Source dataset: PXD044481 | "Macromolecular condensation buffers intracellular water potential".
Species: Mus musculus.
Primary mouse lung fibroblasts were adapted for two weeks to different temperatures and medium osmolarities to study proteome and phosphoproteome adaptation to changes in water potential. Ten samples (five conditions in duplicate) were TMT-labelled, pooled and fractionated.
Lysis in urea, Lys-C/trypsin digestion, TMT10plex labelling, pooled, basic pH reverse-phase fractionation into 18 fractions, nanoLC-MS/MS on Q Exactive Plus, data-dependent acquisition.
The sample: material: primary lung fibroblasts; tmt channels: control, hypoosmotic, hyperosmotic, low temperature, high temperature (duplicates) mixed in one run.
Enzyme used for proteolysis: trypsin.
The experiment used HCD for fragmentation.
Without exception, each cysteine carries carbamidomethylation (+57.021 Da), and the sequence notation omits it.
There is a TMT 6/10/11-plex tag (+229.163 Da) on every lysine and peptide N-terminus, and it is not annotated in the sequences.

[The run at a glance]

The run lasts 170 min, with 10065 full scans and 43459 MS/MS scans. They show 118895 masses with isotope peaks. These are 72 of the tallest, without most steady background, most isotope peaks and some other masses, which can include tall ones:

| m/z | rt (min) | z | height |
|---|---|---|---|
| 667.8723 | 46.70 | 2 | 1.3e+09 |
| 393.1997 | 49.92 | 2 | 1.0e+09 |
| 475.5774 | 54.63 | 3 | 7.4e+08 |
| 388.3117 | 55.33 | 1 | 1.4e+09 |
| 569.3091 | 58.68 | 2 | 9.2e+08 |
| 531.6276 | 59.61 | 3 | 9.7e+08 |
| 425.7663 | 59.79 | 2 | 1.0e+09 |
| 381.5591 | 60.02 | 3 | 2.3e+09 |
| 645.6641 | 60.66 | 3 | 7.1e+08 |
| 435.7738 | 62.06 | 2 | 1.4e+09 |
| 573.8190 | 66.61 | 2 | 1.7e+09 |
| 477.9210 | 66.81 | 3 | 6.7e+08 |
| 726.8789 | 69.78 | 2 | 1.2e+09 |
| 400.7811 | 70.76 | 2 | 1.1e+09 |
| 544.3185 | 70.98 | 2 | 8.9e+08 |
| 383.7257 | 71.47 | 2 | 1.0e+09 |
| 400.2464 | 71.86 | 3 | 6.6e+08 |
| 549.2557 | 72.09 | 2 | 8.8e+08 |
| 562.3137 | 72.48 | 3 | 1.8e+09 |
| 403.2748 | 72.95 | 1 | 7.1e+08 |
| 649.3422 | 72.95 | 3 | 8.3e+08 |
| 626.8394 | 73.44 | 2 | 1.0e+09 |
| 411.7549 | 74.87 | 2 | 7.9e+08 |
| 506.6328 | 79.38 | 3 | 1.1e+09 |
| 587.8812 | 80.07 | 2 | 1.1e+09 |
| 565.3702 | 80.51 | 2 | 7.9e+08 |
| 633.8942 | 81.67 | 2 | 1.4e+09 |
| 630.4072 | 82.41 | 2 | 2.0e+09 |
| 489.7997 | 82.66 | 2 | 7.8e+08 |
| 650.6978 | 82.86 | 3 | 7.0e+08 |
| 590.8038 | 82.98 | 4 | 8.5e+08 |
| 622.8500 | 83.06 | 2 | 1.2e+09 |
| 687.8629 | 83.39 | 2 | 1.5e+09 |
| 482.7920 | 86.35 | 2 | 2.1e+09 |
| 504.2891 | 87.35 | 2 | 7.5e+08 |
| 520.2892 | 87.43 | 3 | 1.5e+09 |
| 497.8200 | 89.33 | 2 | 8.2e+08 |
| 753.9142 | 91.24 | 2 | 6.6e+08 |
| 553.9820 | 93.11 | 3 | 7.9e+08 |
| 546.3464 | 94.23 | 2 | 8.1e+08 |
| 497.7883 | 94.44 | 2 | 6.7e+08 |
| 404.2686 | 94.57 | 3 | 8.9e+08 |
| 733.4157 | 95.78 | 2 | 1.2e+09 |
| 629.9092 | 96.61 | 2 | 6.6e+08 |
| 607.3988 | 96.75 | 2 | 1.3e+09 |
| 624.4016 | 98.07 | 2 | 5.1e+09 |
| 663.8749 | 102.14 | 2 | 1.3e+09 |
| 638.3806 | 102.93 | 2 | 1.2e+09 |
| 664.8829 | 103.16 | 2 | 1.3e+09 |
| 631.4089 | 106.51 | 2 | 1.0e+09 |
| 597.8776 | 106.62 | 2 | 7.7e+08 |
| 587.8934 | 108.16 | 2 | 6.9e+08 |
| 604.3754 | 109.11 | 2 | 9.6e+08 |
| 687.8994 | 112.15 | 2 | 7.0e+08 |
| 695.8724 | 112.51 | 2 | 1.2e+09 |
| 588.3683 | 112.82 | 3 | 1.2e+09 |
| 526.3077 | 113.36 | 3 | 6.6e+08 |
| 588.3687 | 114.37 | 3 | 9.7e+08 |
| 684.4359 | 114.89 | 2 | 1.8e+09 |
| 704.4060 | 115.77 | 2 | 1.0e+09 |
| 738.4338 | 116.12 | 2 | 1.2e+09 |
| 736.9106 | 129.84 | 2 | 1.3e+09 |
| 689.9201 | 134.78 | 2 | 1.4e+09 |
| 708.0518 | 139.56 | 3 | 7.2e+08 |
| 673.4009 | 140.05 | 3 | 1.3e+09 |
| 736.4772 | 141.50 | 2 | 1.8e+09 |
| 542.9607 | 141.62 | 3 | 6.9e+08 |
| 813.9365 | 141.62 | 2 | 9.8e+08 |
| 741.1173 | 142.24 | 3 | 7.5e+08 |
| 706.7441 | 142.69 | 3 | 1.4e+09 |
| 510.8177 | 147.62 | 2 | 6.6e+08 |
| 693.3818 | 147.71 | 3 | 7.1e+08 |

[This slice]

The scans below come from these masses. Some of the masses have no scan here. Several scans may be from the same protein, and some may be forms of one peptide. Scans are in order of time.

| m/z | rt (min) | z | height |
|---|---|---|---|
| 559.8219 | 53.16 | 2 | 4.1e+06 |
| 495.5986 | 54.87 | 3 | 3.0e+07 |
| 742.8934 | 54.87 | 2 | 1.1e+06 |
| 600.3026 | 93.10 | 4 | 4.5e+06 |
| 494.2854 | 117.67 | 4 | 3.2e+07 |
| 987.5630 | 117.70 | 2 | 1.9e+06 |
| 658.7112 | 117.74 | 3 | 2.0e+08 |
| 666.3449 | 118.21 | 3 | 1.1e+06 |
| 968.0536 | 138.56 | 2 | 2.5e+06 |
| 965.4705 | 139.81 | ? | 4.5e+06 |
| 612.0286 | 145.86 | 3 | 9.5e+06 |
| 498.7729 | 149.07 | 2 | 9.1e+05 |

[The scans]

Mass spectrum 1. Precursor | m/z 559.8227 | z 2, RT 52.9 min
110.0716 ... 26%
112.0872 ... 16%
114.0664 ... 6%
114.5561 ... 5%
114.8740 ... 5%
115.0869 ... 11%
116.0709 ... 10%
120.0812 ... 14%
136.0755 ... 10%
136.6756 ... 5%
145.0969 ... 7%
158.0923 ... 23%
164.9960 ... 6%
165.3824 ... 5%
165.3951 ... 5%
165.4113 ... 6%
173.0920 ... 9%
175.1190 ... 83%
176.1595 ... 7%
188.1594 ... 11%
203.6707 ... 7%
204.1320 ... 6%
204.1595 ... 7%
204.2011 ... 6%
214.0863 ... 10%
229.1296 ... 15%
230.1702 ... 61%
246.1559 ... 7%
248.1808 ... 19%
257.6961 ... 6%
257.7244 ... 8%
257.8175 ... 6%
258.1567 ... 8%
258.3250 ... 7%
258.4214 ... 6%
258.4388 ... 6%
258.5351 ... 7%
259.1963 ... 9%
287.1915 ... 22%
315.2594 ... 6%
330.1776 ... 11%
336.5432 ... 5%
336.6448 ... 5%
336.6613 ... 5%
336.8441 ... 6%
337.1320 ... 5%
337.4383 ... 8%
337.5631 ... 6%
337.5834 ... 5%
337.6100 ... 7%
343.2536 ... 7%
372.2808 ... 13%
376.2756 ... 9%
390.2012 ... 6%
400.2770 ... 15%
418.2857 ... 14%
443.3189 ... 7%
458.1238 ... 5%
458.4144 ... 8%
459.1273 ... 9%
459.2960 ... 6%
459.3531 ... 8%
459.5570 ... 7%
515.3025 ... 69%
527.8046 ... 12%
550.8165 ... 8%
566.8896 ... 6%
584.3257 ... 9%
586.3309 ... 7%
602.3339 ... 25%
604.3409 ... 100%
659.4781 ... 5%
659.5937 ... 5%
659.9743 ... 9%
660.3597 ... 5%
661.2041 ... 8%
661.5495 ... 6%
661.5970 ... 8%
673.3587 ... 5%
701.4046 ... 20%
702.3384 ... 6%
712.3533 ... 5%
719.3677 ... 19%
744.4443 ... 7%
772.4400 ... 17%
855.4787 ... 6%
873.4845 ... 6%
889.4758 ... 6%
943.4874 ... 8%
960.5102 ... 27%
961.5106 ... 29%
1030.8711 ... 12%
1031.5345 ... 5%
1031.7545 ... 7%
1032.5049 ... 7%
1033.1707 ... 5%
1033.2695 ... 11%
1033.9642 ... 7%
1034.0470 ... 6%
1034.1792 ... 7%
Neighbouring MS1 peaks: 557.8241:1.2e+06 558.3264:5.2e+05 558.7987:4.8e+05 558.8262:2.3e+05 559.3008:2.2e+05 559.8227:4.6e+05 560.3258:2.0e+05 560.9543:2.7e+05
Annotation: 175.1190 y1, 246.1559 y2, 604.3409 y6, 719.3677 y7, 287.1915 b1, 400.2770 b2, 515.3025 b3, 602.3339 b4, 701.4046 b5, 772.4400 b6, 873.4845 b7, 158.0923 y1-NH3, 229.1296 y2-NH3, 330.1776 y3-NH3, 586.3309 y6-H2O, 702.3384 y7-NH3, 584.3257 b4-H2O, 855.4787 b7-H2O, 259.1963 a1, 372.2808 a2, 744.4443 a6, 550.8165 precursor-H2O 2+, 145.0969 AT-CO internal, 173.0920 AT internal, 112.0872 immonium R-NH3, 230.1702 intact tag
Likeliest peptide: GLN[Deamidated]SVATAR
How sure: 0.99

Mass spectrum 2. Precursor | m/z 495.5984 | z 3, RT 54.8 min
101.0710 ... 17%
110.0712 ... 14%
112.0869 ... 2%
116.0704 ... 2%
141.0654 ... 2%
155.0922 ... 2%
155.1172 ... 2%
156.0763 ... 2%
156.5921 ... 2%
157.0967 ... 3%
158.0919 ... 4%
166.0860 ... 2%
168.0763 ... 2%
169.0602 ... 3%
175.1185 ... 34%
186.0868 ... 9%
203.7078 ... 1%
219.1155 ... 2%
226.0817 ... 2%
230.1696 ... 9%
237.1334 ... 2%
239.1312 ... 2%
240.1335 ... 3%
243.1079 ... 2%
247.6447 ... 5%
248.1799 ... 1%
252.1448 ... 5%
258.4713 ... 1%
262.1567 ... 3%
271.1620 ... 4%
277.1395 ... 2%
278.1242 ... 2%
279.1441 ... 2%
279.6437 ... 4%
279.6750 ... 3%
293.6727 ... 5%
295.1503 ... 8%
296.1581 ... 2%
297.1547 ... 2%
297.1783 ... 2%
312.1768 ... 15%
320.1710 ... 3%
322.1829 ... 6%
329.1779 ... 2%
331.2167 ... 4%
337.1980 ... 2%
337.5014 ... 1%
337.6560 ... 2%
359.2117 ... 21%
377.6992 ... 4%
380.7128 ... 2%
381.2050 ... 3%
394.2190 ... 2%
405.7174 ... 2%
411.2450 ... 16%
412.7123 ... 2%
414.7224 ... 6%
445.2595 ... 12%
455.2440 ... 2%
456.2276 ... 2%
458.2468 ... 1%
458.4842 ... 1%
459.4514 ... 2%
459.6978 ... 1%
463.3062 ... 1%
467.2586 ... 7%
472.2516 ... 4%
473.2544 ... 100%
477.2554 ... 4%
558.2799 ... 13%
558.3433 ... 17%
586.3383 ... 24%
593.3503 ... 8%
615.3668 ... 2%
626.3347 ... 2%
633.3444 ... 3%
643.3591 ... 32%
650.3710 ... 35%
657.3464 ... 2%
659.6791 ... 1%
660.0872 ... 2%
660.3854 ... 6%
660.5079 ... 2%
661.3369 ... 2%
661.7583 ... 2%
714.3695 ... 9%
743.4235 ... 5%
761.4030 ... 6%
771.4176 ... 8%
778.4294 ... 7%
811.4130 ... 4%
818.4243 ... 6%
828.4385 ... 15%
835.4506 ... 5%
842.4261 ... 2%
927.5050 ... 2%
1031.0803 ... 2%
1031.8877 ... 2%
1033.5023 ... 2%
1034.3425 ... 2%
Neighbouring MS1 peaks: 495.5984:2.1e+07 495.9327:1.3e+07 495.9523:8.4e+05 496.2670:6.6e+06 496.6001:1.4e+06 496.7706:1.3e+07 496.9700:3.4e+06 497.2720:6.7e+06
Annotation: 175.1185 y1, 312.1768 y2, 156.5921 y2 2+, 411.2450 y3, 558.2799 y4, 279.6437 y4 2+, 657.3464 y5, 329.1779 y5 2+, 714.3695 y6, 842.4261 y7, 359.2117 b1, 473.2544 b2, 586.3383 b3, 643.3591 b4, 771.4176 b5, 828.4385 b6, 927.5050 b7, 158.0919 y1-NH3, 295.1503 y2-NH3, 394.2190 y3-NH3, 247.6447 y4-CH4SO 2+, 593.3503 y5-CH4SO, 297.1783 y5-CH4SO 2+, 650.3710 y6-CH4SO, 778.4294 y7-CH4SO, 835.4506 y8-CH4SO, 455.2440 b2-H2O, 456.2276 b2-NH3, 626.3347 b4-NH3, 811.4130 b6-NH3, 331.2167 a1, 445.2595 a2, 558.3433 a3, 615.3668 a4, 743.4235 a5, 157.0967 GV internal, 186.0868 GQ internal, 237.1334 VH internal, 243.1079 GQG internal, 101.0710 immonium Q, 110.0712 immonium H, 112.0869 immonium R-NH3, 230.1696 intact tag
Likeliest peptide: ENLGQGVM[Oxidation]VHR
How sure: 0.99

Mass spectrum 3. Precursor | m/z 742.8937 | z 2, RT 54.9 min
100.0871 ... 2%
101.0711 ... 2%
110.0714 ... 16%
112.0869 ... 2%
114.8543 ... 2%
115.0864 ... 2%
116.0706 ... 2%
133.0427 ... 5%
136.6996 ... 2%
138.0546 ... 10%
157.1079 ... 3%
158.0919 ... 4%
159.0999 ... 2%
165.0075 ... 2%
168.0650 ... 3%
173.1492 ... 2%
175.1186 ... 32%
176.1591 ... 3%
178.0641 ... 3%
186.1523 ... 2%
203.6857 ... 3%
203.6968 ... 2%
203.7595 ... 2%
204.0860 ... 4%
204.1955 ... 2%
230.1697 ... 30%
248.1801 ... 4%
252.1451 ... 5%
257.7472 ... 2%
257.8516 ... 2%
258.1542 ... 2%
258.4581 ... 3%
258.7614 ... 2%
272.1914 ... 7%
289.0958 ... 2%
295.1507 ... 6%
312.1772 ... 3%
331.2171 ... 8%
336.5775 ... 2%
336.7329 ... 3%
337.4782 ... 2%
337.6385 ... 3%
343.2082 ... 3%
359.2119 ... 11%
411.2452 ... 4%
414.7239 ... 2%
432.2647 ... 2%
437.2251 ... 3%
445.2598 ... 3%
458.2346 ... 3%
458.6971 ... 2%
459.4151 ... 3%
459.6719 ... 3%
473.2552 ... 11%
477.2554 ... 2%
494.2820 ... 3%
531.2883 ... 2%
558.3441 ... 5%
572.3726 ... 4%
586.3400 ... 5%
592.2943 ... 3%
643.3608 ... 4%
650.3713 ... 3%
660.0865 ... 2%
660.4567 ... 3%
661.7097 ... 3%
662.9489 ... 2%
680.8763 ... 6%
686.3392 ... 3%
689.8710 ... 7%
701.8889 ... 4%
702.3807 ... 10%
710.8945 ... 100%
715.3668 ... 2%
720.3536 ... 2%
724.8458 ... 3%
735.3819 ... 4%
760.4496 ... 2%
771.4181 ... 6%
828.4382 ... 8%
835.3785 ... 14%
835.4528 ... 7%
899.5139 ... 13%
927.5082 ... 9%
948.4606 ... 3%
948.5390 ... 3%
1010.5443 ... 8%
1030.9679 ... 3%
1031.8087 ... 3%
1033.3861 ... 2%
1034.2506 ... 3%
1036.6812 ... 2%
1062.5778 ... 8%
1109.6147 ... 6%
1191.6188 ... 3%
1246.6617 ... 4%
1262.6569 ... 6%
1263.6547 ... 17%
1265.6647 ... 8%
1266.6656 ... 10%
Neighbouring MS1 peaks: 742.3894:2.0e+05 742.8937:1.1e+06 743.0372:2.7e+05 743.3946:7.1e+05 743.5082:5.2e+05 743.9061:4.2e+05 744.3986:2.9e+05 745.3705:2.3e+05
The same neutral mass as scan 2, at another charge and at about the same time. Recurring here: scan 2's b3, b4, b5, b6, b7, y1, y2 and y3.
Annotation: 175.1186 y1, 312.1772 y2, 411.2452 y3, 359.2119 b1, 473.2552 b2, 586.3400 b3, 643.3608 b4, 771.4181 b5, 828.4382 b6, 927.5082 b7, 157.1079 y1-H2O, 158.0919 y1-NH3, 295.1507 y2-NH3, 494.2820 y4-CH4SO, 650.3713 y6-CH4SO, 835.4528 y8-CH4SO, 948.5390 y9-CH4SO, 1062.5778 y10-CH4SO, 1010.5443 b8-CH4SO, 1109.6147 b9-CH4SO, 331.2171 a1, 445.2598 a2, 558.3441 a3, 899.5139 a7, 710.8945 precursor-CH4SO 2+, 101.0711 immonium Q, 110.0714 immonium H, 112.0869 immonium R-NH3, 230.1697 intact tag
Likeliest peptide: ENLGQGVM[Oxidation]VHR
How sure: 0.99

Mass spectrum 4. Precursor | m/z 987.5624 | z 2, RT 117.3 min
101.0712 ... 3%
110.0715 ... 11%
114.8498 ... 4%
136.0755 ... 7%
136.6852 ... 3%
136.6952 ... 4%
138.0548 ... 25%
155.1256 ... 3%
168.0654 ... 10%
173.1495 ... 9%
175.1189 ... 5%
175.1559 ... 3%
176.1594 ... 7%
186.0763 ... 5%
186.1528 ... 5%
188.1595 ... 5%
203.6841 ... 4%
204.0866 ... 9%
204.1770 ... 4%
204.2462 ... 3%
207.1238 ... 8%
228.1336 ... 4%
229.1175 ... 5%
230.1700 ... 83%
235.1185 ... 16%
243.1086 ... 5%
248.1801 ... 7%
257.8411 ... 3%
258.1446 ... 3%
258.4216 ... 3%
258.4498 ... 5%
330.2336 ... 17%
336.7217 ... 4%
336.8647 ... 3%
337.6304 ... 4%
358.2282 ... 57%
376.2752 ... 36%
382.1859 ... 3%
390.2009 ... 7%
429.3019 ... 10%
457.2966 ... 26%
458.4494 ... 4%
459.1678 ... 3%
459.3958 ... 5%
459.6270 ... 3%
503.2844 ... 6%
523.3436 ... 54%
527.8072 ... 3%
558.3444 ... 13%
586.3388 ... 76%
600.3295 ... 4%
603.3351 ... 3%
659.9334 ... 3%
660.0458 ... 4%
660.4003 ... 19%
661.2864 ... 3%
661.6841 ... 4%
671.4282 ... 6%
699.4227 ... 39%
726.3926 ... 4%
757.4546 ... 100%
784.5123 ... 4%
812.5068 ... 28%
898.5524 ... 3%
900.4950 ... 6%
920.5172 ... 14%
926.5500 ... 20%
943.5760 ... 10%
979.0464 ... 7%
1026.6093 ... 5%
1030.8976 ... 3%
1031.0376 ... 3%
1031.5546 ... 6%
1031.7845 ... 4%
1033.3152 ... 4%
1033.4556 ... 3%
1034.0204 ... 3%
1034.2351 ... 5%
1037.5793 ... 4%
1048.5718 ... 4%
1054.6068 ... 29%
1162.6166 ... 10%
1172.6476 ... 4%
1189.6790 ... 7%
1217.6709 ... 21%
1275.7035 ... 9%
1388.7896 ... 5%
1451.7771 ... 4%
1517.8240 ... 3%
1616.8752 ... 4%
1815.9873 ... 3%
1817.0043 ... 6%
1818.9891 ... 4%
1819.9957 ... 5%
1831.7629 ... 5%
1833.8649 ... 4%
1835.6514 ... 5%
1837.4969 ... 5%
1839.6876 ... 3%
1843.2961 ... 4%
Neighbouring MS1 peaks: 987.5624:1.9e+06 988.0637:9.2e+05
Annotation: 376.2752 y1, 523.3436 y2, 660.4003 y3, 757.4546 y4, 920.5172 y5, 1048.5718 y6, 1162.6166 y7, 1275.7035 y8, 1388.7896 y9, 1517.8240 y10, 358.2282 b1, 457.2966 b2, 586.3388 b3, 699.4227 b4, 812.5068 b5, 926.5500 b6, 1054.6068 b7, 1217.6709 b8, 1451.7771 b10, 726.3926 b10 2+, 1031.5546 y6-NH3, 1037.5793 b7-NH3, 330.2336 a1, 429.3019 a2, 558.3444 a3, 671.4282 a4, 784.5123 a5, 898.5524 a6, 1026.6093 a7, 1189.6790 a8, 979.0464 precursor-NH3 2+, 207.1238 PH-CO internal, 228.1336 LN internal, 229.1175 VE internal, 235.1185 PH internal, 243.1086 NQ internal, 382.1859 PHF internal, 101.0712 immonium Q, 110.0715 immonium H, 136.0755 immonium Y, 230.1700 intact tag
Likeliest peptide: QVEILNQYPHFK
How sure: 0.99

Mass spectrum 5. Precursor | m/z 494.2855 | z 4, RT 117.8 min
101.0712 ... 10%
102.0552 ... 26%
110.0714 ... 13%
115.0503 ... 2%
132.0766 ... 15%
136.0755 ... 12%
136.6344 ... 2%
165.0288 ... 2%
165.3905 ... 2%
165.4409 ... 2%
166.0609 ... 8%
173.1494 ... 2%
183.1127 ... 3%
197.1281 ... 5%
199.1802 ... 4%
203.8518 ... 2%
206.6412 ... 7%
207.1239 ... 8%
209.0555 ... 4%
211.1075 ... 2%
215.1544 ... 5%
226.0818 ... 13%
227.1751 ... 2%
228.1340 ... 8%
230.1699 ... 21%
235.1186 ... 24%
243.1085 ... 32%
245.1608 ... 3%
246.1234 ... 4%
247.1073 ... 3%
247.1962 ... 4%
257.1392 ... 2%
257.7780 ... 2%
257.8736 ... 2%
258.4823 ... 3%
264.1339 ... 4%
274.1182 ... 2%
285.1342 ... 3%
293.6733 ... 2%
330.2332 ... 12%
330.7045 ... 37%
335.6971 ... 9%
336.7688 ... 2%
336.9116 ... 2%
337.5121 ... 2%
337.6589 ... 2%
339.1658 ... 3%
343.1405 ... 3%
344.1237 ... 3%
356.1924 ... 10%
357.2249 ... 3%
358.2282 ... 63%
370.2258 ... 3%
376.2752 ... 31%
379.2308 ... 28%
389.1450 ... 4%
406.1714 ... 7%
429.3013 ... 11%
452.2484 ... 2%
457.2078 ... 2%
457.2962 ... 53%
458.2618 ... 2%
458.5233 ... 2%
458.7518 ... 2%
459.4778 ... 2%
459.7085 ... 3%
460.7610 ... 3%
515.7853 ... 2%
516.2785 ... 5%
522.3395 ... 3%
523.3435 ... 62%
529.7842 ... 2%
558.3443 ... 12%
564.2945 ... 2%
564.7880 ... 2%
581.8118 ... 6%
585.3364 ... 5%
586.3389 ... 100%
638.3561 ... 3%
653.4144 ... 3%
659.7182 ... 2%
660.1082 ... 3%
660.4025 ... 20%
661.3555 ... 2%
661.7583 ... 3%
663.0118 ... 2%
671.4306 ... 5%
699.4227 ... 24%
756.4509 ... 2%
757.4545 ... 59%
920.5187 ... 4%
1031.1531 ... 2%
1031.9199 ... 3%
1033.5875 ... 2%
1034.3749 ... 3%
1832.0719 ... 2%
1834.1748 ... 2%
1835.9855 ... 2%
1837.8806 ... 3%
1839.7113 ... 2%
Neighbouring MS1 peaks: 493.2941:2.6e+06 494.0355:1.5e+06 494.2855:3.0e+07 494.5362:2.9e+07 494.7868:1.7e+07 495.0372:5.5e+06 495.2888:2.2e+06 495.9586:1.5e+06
The same neutral mass as scan 4, at another charge. The peaks in common include that scan's b2, b3, b4, y1, y2, y3, y4 and y5.
Annotation: 376.2752 y1, 523.3435 y2, 660.4025 y3, 330.7045 y3 2+, 757.4545 y4, 379.2308 y4 2+, 920.5187 y5, 460.7610 y5 2+, 581.8118 y7 2+, 638.3561 y8 2+, 358.2282 b1, 457.2962 b2, 586.3389 b3, 699.4227 b4, 452.2484 y5-NH3 2+, 516.2785 y6-NH3 2+, 330.2332 a1, 429.3013 a2, 558.3443 a3, 671.4306 a4, 199.1802 IL-CO internal, 207.1239 PH-CO internal, 227.1751 IL internal, 228.1340 LN internal, 235.1186 PH internal, 243.1085 NQ internal, 257.1392 HF-CO internal, 285.1342 HF internal, 356.1924 LNQ internal, 406.1714 NQY internal, 101.0712 immonium Q, 102.0552 immonium E, 110.0714 immonium H, 136.0755 immonium Y, 230.1699 intact tag
Likeliest peptide: QVEILNQYPHFK
How sure: 0.99

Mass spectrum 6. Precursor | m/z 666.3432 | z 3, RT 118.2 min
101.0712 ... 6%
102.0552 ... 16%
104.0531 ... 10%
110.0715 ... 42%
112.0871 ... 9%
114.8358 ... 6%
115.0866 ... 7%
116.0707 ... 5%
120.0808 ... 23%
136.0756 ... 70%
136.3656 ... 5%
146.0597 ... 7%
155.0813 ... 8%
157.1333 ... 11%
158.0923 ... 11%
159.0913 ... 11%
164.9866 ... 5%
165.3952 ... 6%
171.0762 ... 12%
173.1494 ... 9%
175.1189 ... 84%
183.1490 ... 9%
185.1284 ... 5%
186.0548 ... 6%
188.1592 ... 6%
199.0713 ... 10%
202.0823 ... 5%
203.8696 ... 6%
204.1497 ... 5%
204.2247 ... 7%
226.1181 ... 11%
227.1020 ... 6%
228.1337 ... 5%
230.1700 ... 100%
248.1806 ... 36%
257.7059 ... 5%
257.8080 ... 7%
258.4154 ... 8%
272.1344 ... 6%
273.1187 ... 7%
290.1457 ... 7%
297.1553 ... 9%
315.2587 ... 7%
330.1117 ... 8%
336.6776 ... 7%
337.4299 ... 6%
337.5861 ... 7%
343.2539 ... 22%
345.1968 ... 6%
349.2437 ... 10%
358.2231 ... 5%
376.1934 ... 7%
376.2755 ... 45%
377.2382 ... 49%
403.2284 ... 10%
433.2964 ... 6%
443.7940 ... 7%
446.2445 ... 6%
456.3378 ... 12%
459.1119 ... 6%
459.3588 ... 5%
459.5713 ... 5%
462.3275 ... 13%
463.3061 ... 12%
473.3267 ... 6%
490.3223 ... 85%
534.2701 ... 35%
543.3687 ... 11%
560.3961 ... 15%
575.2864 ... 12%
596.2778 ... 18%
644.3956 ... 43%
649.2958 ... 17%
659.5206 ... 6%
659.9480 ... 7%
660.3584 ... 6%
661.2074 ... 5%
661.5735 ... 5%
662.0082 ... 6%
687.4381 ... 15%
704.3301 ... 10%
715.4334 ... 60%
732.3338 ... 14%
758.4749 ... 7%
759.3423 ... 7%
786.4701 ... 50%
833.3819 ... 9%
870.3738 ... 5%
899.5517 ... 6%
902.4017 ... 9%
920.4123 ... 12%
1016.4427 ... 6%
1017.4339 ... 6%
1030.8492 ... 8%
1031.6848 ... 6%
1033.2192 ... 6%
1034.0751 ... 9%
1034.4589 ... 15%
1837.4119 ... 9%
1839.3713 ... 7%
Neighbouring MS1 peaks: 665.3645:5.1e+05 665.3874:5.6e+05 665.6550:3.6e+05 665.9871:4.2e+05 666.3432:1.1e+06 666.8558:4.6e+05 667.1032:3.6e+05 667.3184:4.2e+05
Annotation: 175.1189 y1, 290.1457 y2, 403.2284 y3, 534.2701 y4, 649.2958 y5, 377.2382 b1, 490.3223 b2, 644.3956 b4, 715.4334 b5, 786.4701 b6, 899.5517 b7, 158.0923 y1-NH3, 272.1344 y2-H2O, 273.1187 y2-NH3, 732.3338 y6-H2O, 833.3819 y7-CH4SO, 920.4123 y8-CH4SO, 1034.4589 y9-CH4SO, 349.2437 a1, 462.3275 a2, 687.4381 a5, 758.4749 a6, 226.1181 PGA internal, 297.1553 PGAA internal, 104.0531 immonium M, 112.0871 immonium R-NH3, 120.0808 immonium F, 230.1700 intact tag
Likeliest peptide: FIPGAALNSM[Oxidation]TDMLDR
How sure: 0.90

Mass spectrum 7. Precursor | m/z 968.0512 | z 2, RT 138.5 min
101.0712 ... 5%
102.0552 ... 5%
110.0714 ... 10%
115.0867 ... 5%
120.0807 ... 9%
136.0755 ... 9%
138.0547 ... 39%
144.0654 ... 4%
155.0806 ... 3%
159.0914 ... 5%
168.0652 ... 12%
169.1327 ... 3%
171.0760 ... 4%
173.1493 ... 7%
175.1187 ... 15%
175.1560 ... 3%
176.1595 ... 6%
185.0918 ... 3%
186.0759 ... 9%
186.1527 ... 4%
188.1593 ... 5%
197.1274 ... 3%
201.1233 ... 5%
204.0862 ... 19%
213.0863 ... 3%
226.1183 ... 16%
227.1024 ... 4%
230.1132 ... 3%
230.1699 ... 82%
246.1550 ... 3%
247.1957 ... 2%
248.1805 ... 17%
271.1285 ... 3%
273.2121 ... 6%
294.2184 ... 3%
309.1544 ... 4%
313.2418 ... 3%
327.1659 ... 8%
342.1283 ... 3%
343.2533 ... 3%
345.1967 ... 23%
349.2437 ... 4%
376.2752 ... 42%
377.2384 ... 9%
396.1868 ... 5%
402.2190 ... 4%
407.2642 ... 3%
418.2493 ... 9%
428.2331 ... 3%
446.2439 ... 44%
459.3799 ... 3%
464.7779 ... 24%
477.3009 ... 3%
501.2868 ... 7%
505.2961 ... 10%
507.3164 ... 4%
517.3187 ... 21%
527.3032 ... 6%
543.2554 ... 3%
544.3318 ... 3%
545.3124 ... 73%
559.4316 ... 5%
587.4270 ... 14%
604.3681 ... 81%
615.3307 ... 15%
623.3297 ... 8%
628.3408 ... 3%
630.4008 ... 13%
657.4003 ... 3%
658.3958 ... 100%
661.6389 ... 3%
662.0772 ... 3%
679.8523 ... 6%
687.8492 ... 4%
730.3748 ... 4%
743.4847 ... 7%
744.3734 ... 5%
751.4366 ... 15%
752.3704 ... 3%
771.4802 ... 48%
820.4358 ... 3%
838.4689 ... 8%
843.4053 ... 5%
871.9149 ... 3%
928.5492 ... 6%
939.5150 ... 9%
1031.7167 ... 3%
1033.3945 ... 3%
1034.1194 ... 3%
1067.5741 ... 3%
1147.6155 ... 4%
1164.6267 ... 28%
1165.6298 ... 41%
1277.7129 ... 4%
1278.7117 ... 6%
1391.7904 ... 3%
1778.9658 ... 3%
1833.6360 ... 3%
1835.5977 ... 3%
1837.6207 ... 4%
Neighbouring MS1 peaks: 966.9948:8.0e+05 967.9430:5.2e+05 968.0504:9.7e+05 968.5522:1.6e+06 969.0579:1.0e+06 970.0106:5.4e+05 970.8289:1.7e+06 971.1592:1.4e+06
Annotation: 376.2752 y1, 507.3164 y2, 604.3681 y3, 751.4366 y4, 838.4689 y5, 939.5150 y6, 1067.5741 y7, 1164.6267 y8, 1277.7129 y9, 345.1967 b1, 446.2439 b2, 545.3124 b3, 658.3958 b4, 771.4802 b5, 428.2331 b2-H2O, 527.3032 b3-H2O, 418.2493 a2, 517.3187 a3, 630.4008 a4, 743.4847 a5, 201.1233 TV internal, 226.1183 PQ internal, 230.1132 QT internal, 309.1544 PQT-H2O internal, 327.1659 PQT internal, 101.0712 immonium Q, 120.0807 immonium F, 230.1699 intact tag, 1165.6298 y8 13C, 1278.7117 y9 13C
Likeliest peptide: DTVLLPQTSFPMK
How sure: 0.99

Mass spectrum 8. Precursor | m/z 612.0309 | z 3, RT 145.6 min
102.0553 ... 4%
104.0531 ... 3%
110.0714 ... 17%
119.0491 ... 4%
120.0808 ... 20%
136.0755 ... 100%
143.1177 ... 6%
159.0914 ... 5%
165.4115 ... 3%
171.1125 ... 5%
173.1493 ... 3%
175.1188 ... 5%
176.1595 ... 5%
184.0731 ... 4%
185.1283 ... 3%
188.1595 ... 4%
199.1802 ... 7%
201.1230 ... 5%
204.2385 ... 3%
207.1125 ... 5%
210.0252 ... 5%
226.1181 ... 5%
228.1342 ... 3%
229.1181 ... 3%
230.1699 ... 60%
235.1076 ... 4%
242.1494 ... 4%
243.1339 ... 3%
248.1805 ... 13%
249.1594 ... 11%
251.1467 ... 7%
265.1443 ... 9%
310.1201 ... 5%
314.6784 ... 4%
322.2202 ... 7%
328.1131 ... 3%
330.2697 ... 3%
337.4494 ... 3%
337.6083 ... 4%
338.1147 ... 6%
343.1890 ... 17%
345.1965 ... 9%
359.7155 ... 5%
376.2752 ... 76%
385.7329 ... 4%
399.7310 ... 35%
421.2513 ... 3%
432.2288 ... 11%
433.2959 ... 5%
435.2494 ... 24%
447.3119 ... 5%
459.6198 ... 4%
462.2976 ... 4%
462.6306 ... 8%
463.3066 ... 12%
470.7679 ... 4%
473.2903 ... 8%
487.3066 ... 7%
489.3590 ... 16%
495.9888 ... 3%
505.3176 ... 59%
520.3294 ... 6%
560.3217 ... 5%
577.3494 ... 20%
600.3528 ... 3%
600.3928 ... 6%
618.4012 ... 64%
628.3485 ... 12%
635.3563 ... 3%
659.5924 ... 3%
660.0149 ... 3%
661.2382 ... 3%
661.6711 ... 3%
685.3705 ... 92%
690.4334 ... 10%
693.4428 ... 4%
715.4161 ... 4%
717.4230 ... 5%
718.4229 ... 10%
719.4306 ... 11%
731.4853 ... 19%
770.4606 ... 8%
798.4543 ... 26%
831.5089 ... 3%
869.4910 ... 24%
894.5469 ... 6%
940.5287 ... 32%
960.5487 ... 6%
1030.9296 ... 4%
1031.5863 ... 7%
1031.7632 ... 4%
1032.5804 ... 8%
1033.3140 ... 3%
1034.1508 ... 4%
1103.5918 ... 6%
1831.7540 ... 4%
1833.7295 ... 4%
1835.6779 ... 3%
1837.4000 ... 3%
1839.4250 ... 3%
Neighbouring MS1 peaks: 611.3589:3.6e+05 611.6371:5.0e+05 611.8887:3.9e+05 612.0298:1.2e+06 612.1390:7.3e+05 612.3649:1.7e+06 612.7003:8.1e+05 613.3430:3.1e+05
Annotation: 376.2752 y1, 505.3176 y2, 618.4012 y3, 731.4853 y4, 894.5469 y5, 345.1965 b1, 432.2288 b2, 628.3485 b4, 685.3705 b5, 798.4543 b6, 869.4910 b7, 940.5287 b8, 1103.5918 b9, 487.3066 y2-H2O, 600.3928 y3-H2O, 600.3528 a4, 770.4606 a6, 143.1177 GL-CO internal, 171.1125 GL internal, 185.1283 LA internal, 207.1125 AY-CO internal, 235.1076 AY internal, 242.1494 GLA internal, 243.1339 LE internal, 102.0553 immonium E, 136.0755 immonium Y, 230.1699 intact tag
Likeliest peptide: DSPVGLAAYILEK
How sure: 0.99

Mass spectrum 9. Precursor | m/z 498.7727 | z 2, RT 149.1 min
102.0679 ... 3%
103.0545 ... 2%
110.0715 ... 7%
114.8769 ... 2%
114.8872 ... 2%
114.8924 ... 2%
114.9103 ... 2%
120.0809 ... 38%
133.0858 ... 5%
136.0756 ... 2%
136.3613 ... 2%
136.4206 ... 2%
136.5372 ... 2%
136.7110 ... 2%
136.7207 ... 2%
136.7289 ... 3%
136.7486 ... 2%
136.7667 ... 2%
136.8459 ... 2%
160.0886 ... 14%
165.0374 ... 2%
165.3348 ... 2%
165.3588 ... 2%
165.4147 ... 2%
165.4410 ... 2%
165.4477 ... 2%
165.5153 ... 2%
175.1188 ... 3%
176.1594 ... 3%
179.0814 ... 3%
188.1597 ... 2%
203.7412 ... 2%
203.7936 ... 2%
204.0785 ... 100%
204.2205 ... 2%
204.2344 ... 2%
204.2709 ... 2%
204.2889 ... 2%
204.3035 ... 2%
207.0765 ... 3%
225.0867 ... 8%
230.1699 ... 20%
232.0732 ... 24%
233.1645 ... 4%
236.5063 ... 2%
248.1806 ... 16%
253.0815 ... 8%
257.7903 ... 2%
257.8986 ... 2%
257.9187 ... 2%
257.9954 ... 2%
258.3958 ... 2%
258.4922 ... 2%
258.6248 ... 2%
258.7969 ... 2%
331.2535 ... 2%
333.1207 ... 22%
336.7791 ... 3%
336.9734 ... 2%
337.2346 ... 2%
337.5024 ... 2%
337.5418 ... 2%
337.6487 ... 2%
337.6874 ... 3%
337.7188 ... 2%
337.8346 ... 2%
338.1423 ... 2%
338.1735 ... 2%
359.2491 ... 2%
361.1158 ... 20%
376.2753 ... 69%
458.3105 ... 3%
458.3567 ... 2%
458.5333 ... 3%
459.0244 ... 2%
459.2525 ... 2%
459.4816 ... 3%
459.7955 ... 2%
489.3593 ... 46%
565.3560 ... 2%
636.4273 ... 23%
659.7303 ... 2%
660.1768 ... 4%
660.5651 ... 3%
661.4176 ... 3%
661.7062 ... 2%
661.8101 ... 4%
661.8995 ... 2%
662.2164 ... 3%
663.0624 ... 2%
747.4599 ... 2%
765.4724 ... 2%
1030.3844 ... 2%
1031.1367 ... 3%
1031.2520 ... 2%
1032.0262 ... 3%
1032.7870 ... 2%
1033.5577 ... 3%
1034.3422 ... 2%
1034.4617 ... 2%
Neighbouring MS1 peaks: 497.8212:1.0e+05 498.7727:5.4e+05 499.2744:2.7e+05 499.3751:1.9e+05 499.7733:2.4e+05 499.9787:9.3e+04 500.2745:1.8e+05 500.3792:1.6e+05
Annotation: -
Likeliest peptide: no peptide assigned

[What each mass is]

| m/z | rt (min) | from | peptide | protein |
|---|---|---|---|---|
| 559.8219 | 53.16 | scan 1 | GLN[Deamidated]SVATAR | Ephx1 |
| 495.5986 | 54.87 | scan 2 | ENLGQGVM[Oxidation]VHR | Ephx1 |
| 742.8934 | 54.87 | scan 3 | ENLGQGVM[Oxidation]VHR | Ephx1 |
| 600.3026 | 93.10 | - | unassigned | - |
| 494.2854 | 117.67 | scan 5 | QVEILNQYPHFK | Ephx1 |
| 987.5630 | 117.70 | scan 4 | QVEILNQYPHFK | Ephx1 |
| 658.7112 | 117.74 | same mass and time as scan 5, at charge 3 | QVEILNQYPHFK | Ephx1 |
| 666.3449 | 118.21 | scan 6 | FIPGAALNSM[Oxidation]TDMLDR | Iars2 |
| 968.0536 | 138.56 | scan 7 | DTVLLPQTSFPMK | Iars2 |
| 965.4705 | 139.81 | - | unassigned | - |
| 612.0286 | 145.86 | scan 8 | DSPVGLAAYILEK | Ephx1 |
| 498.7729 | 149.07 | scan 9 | unassigned | - |

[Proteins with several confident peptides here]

- Scans 1, 2, 3, 4, 5 and 8: 4 peptides of Epoxide hydrolase 1 (Ephx1, Q9D379). These scans cover residues 106-117, 198-206, 316-328 and 376-386 of its 455 residues.
- Scans 6 and 7: 2 peptides of Isoleucine--tRNA ligase, mitochondrial (Iars2, Q8BIJ6). These scans cover residues 62-74 and 501-516 of its 1012 residues.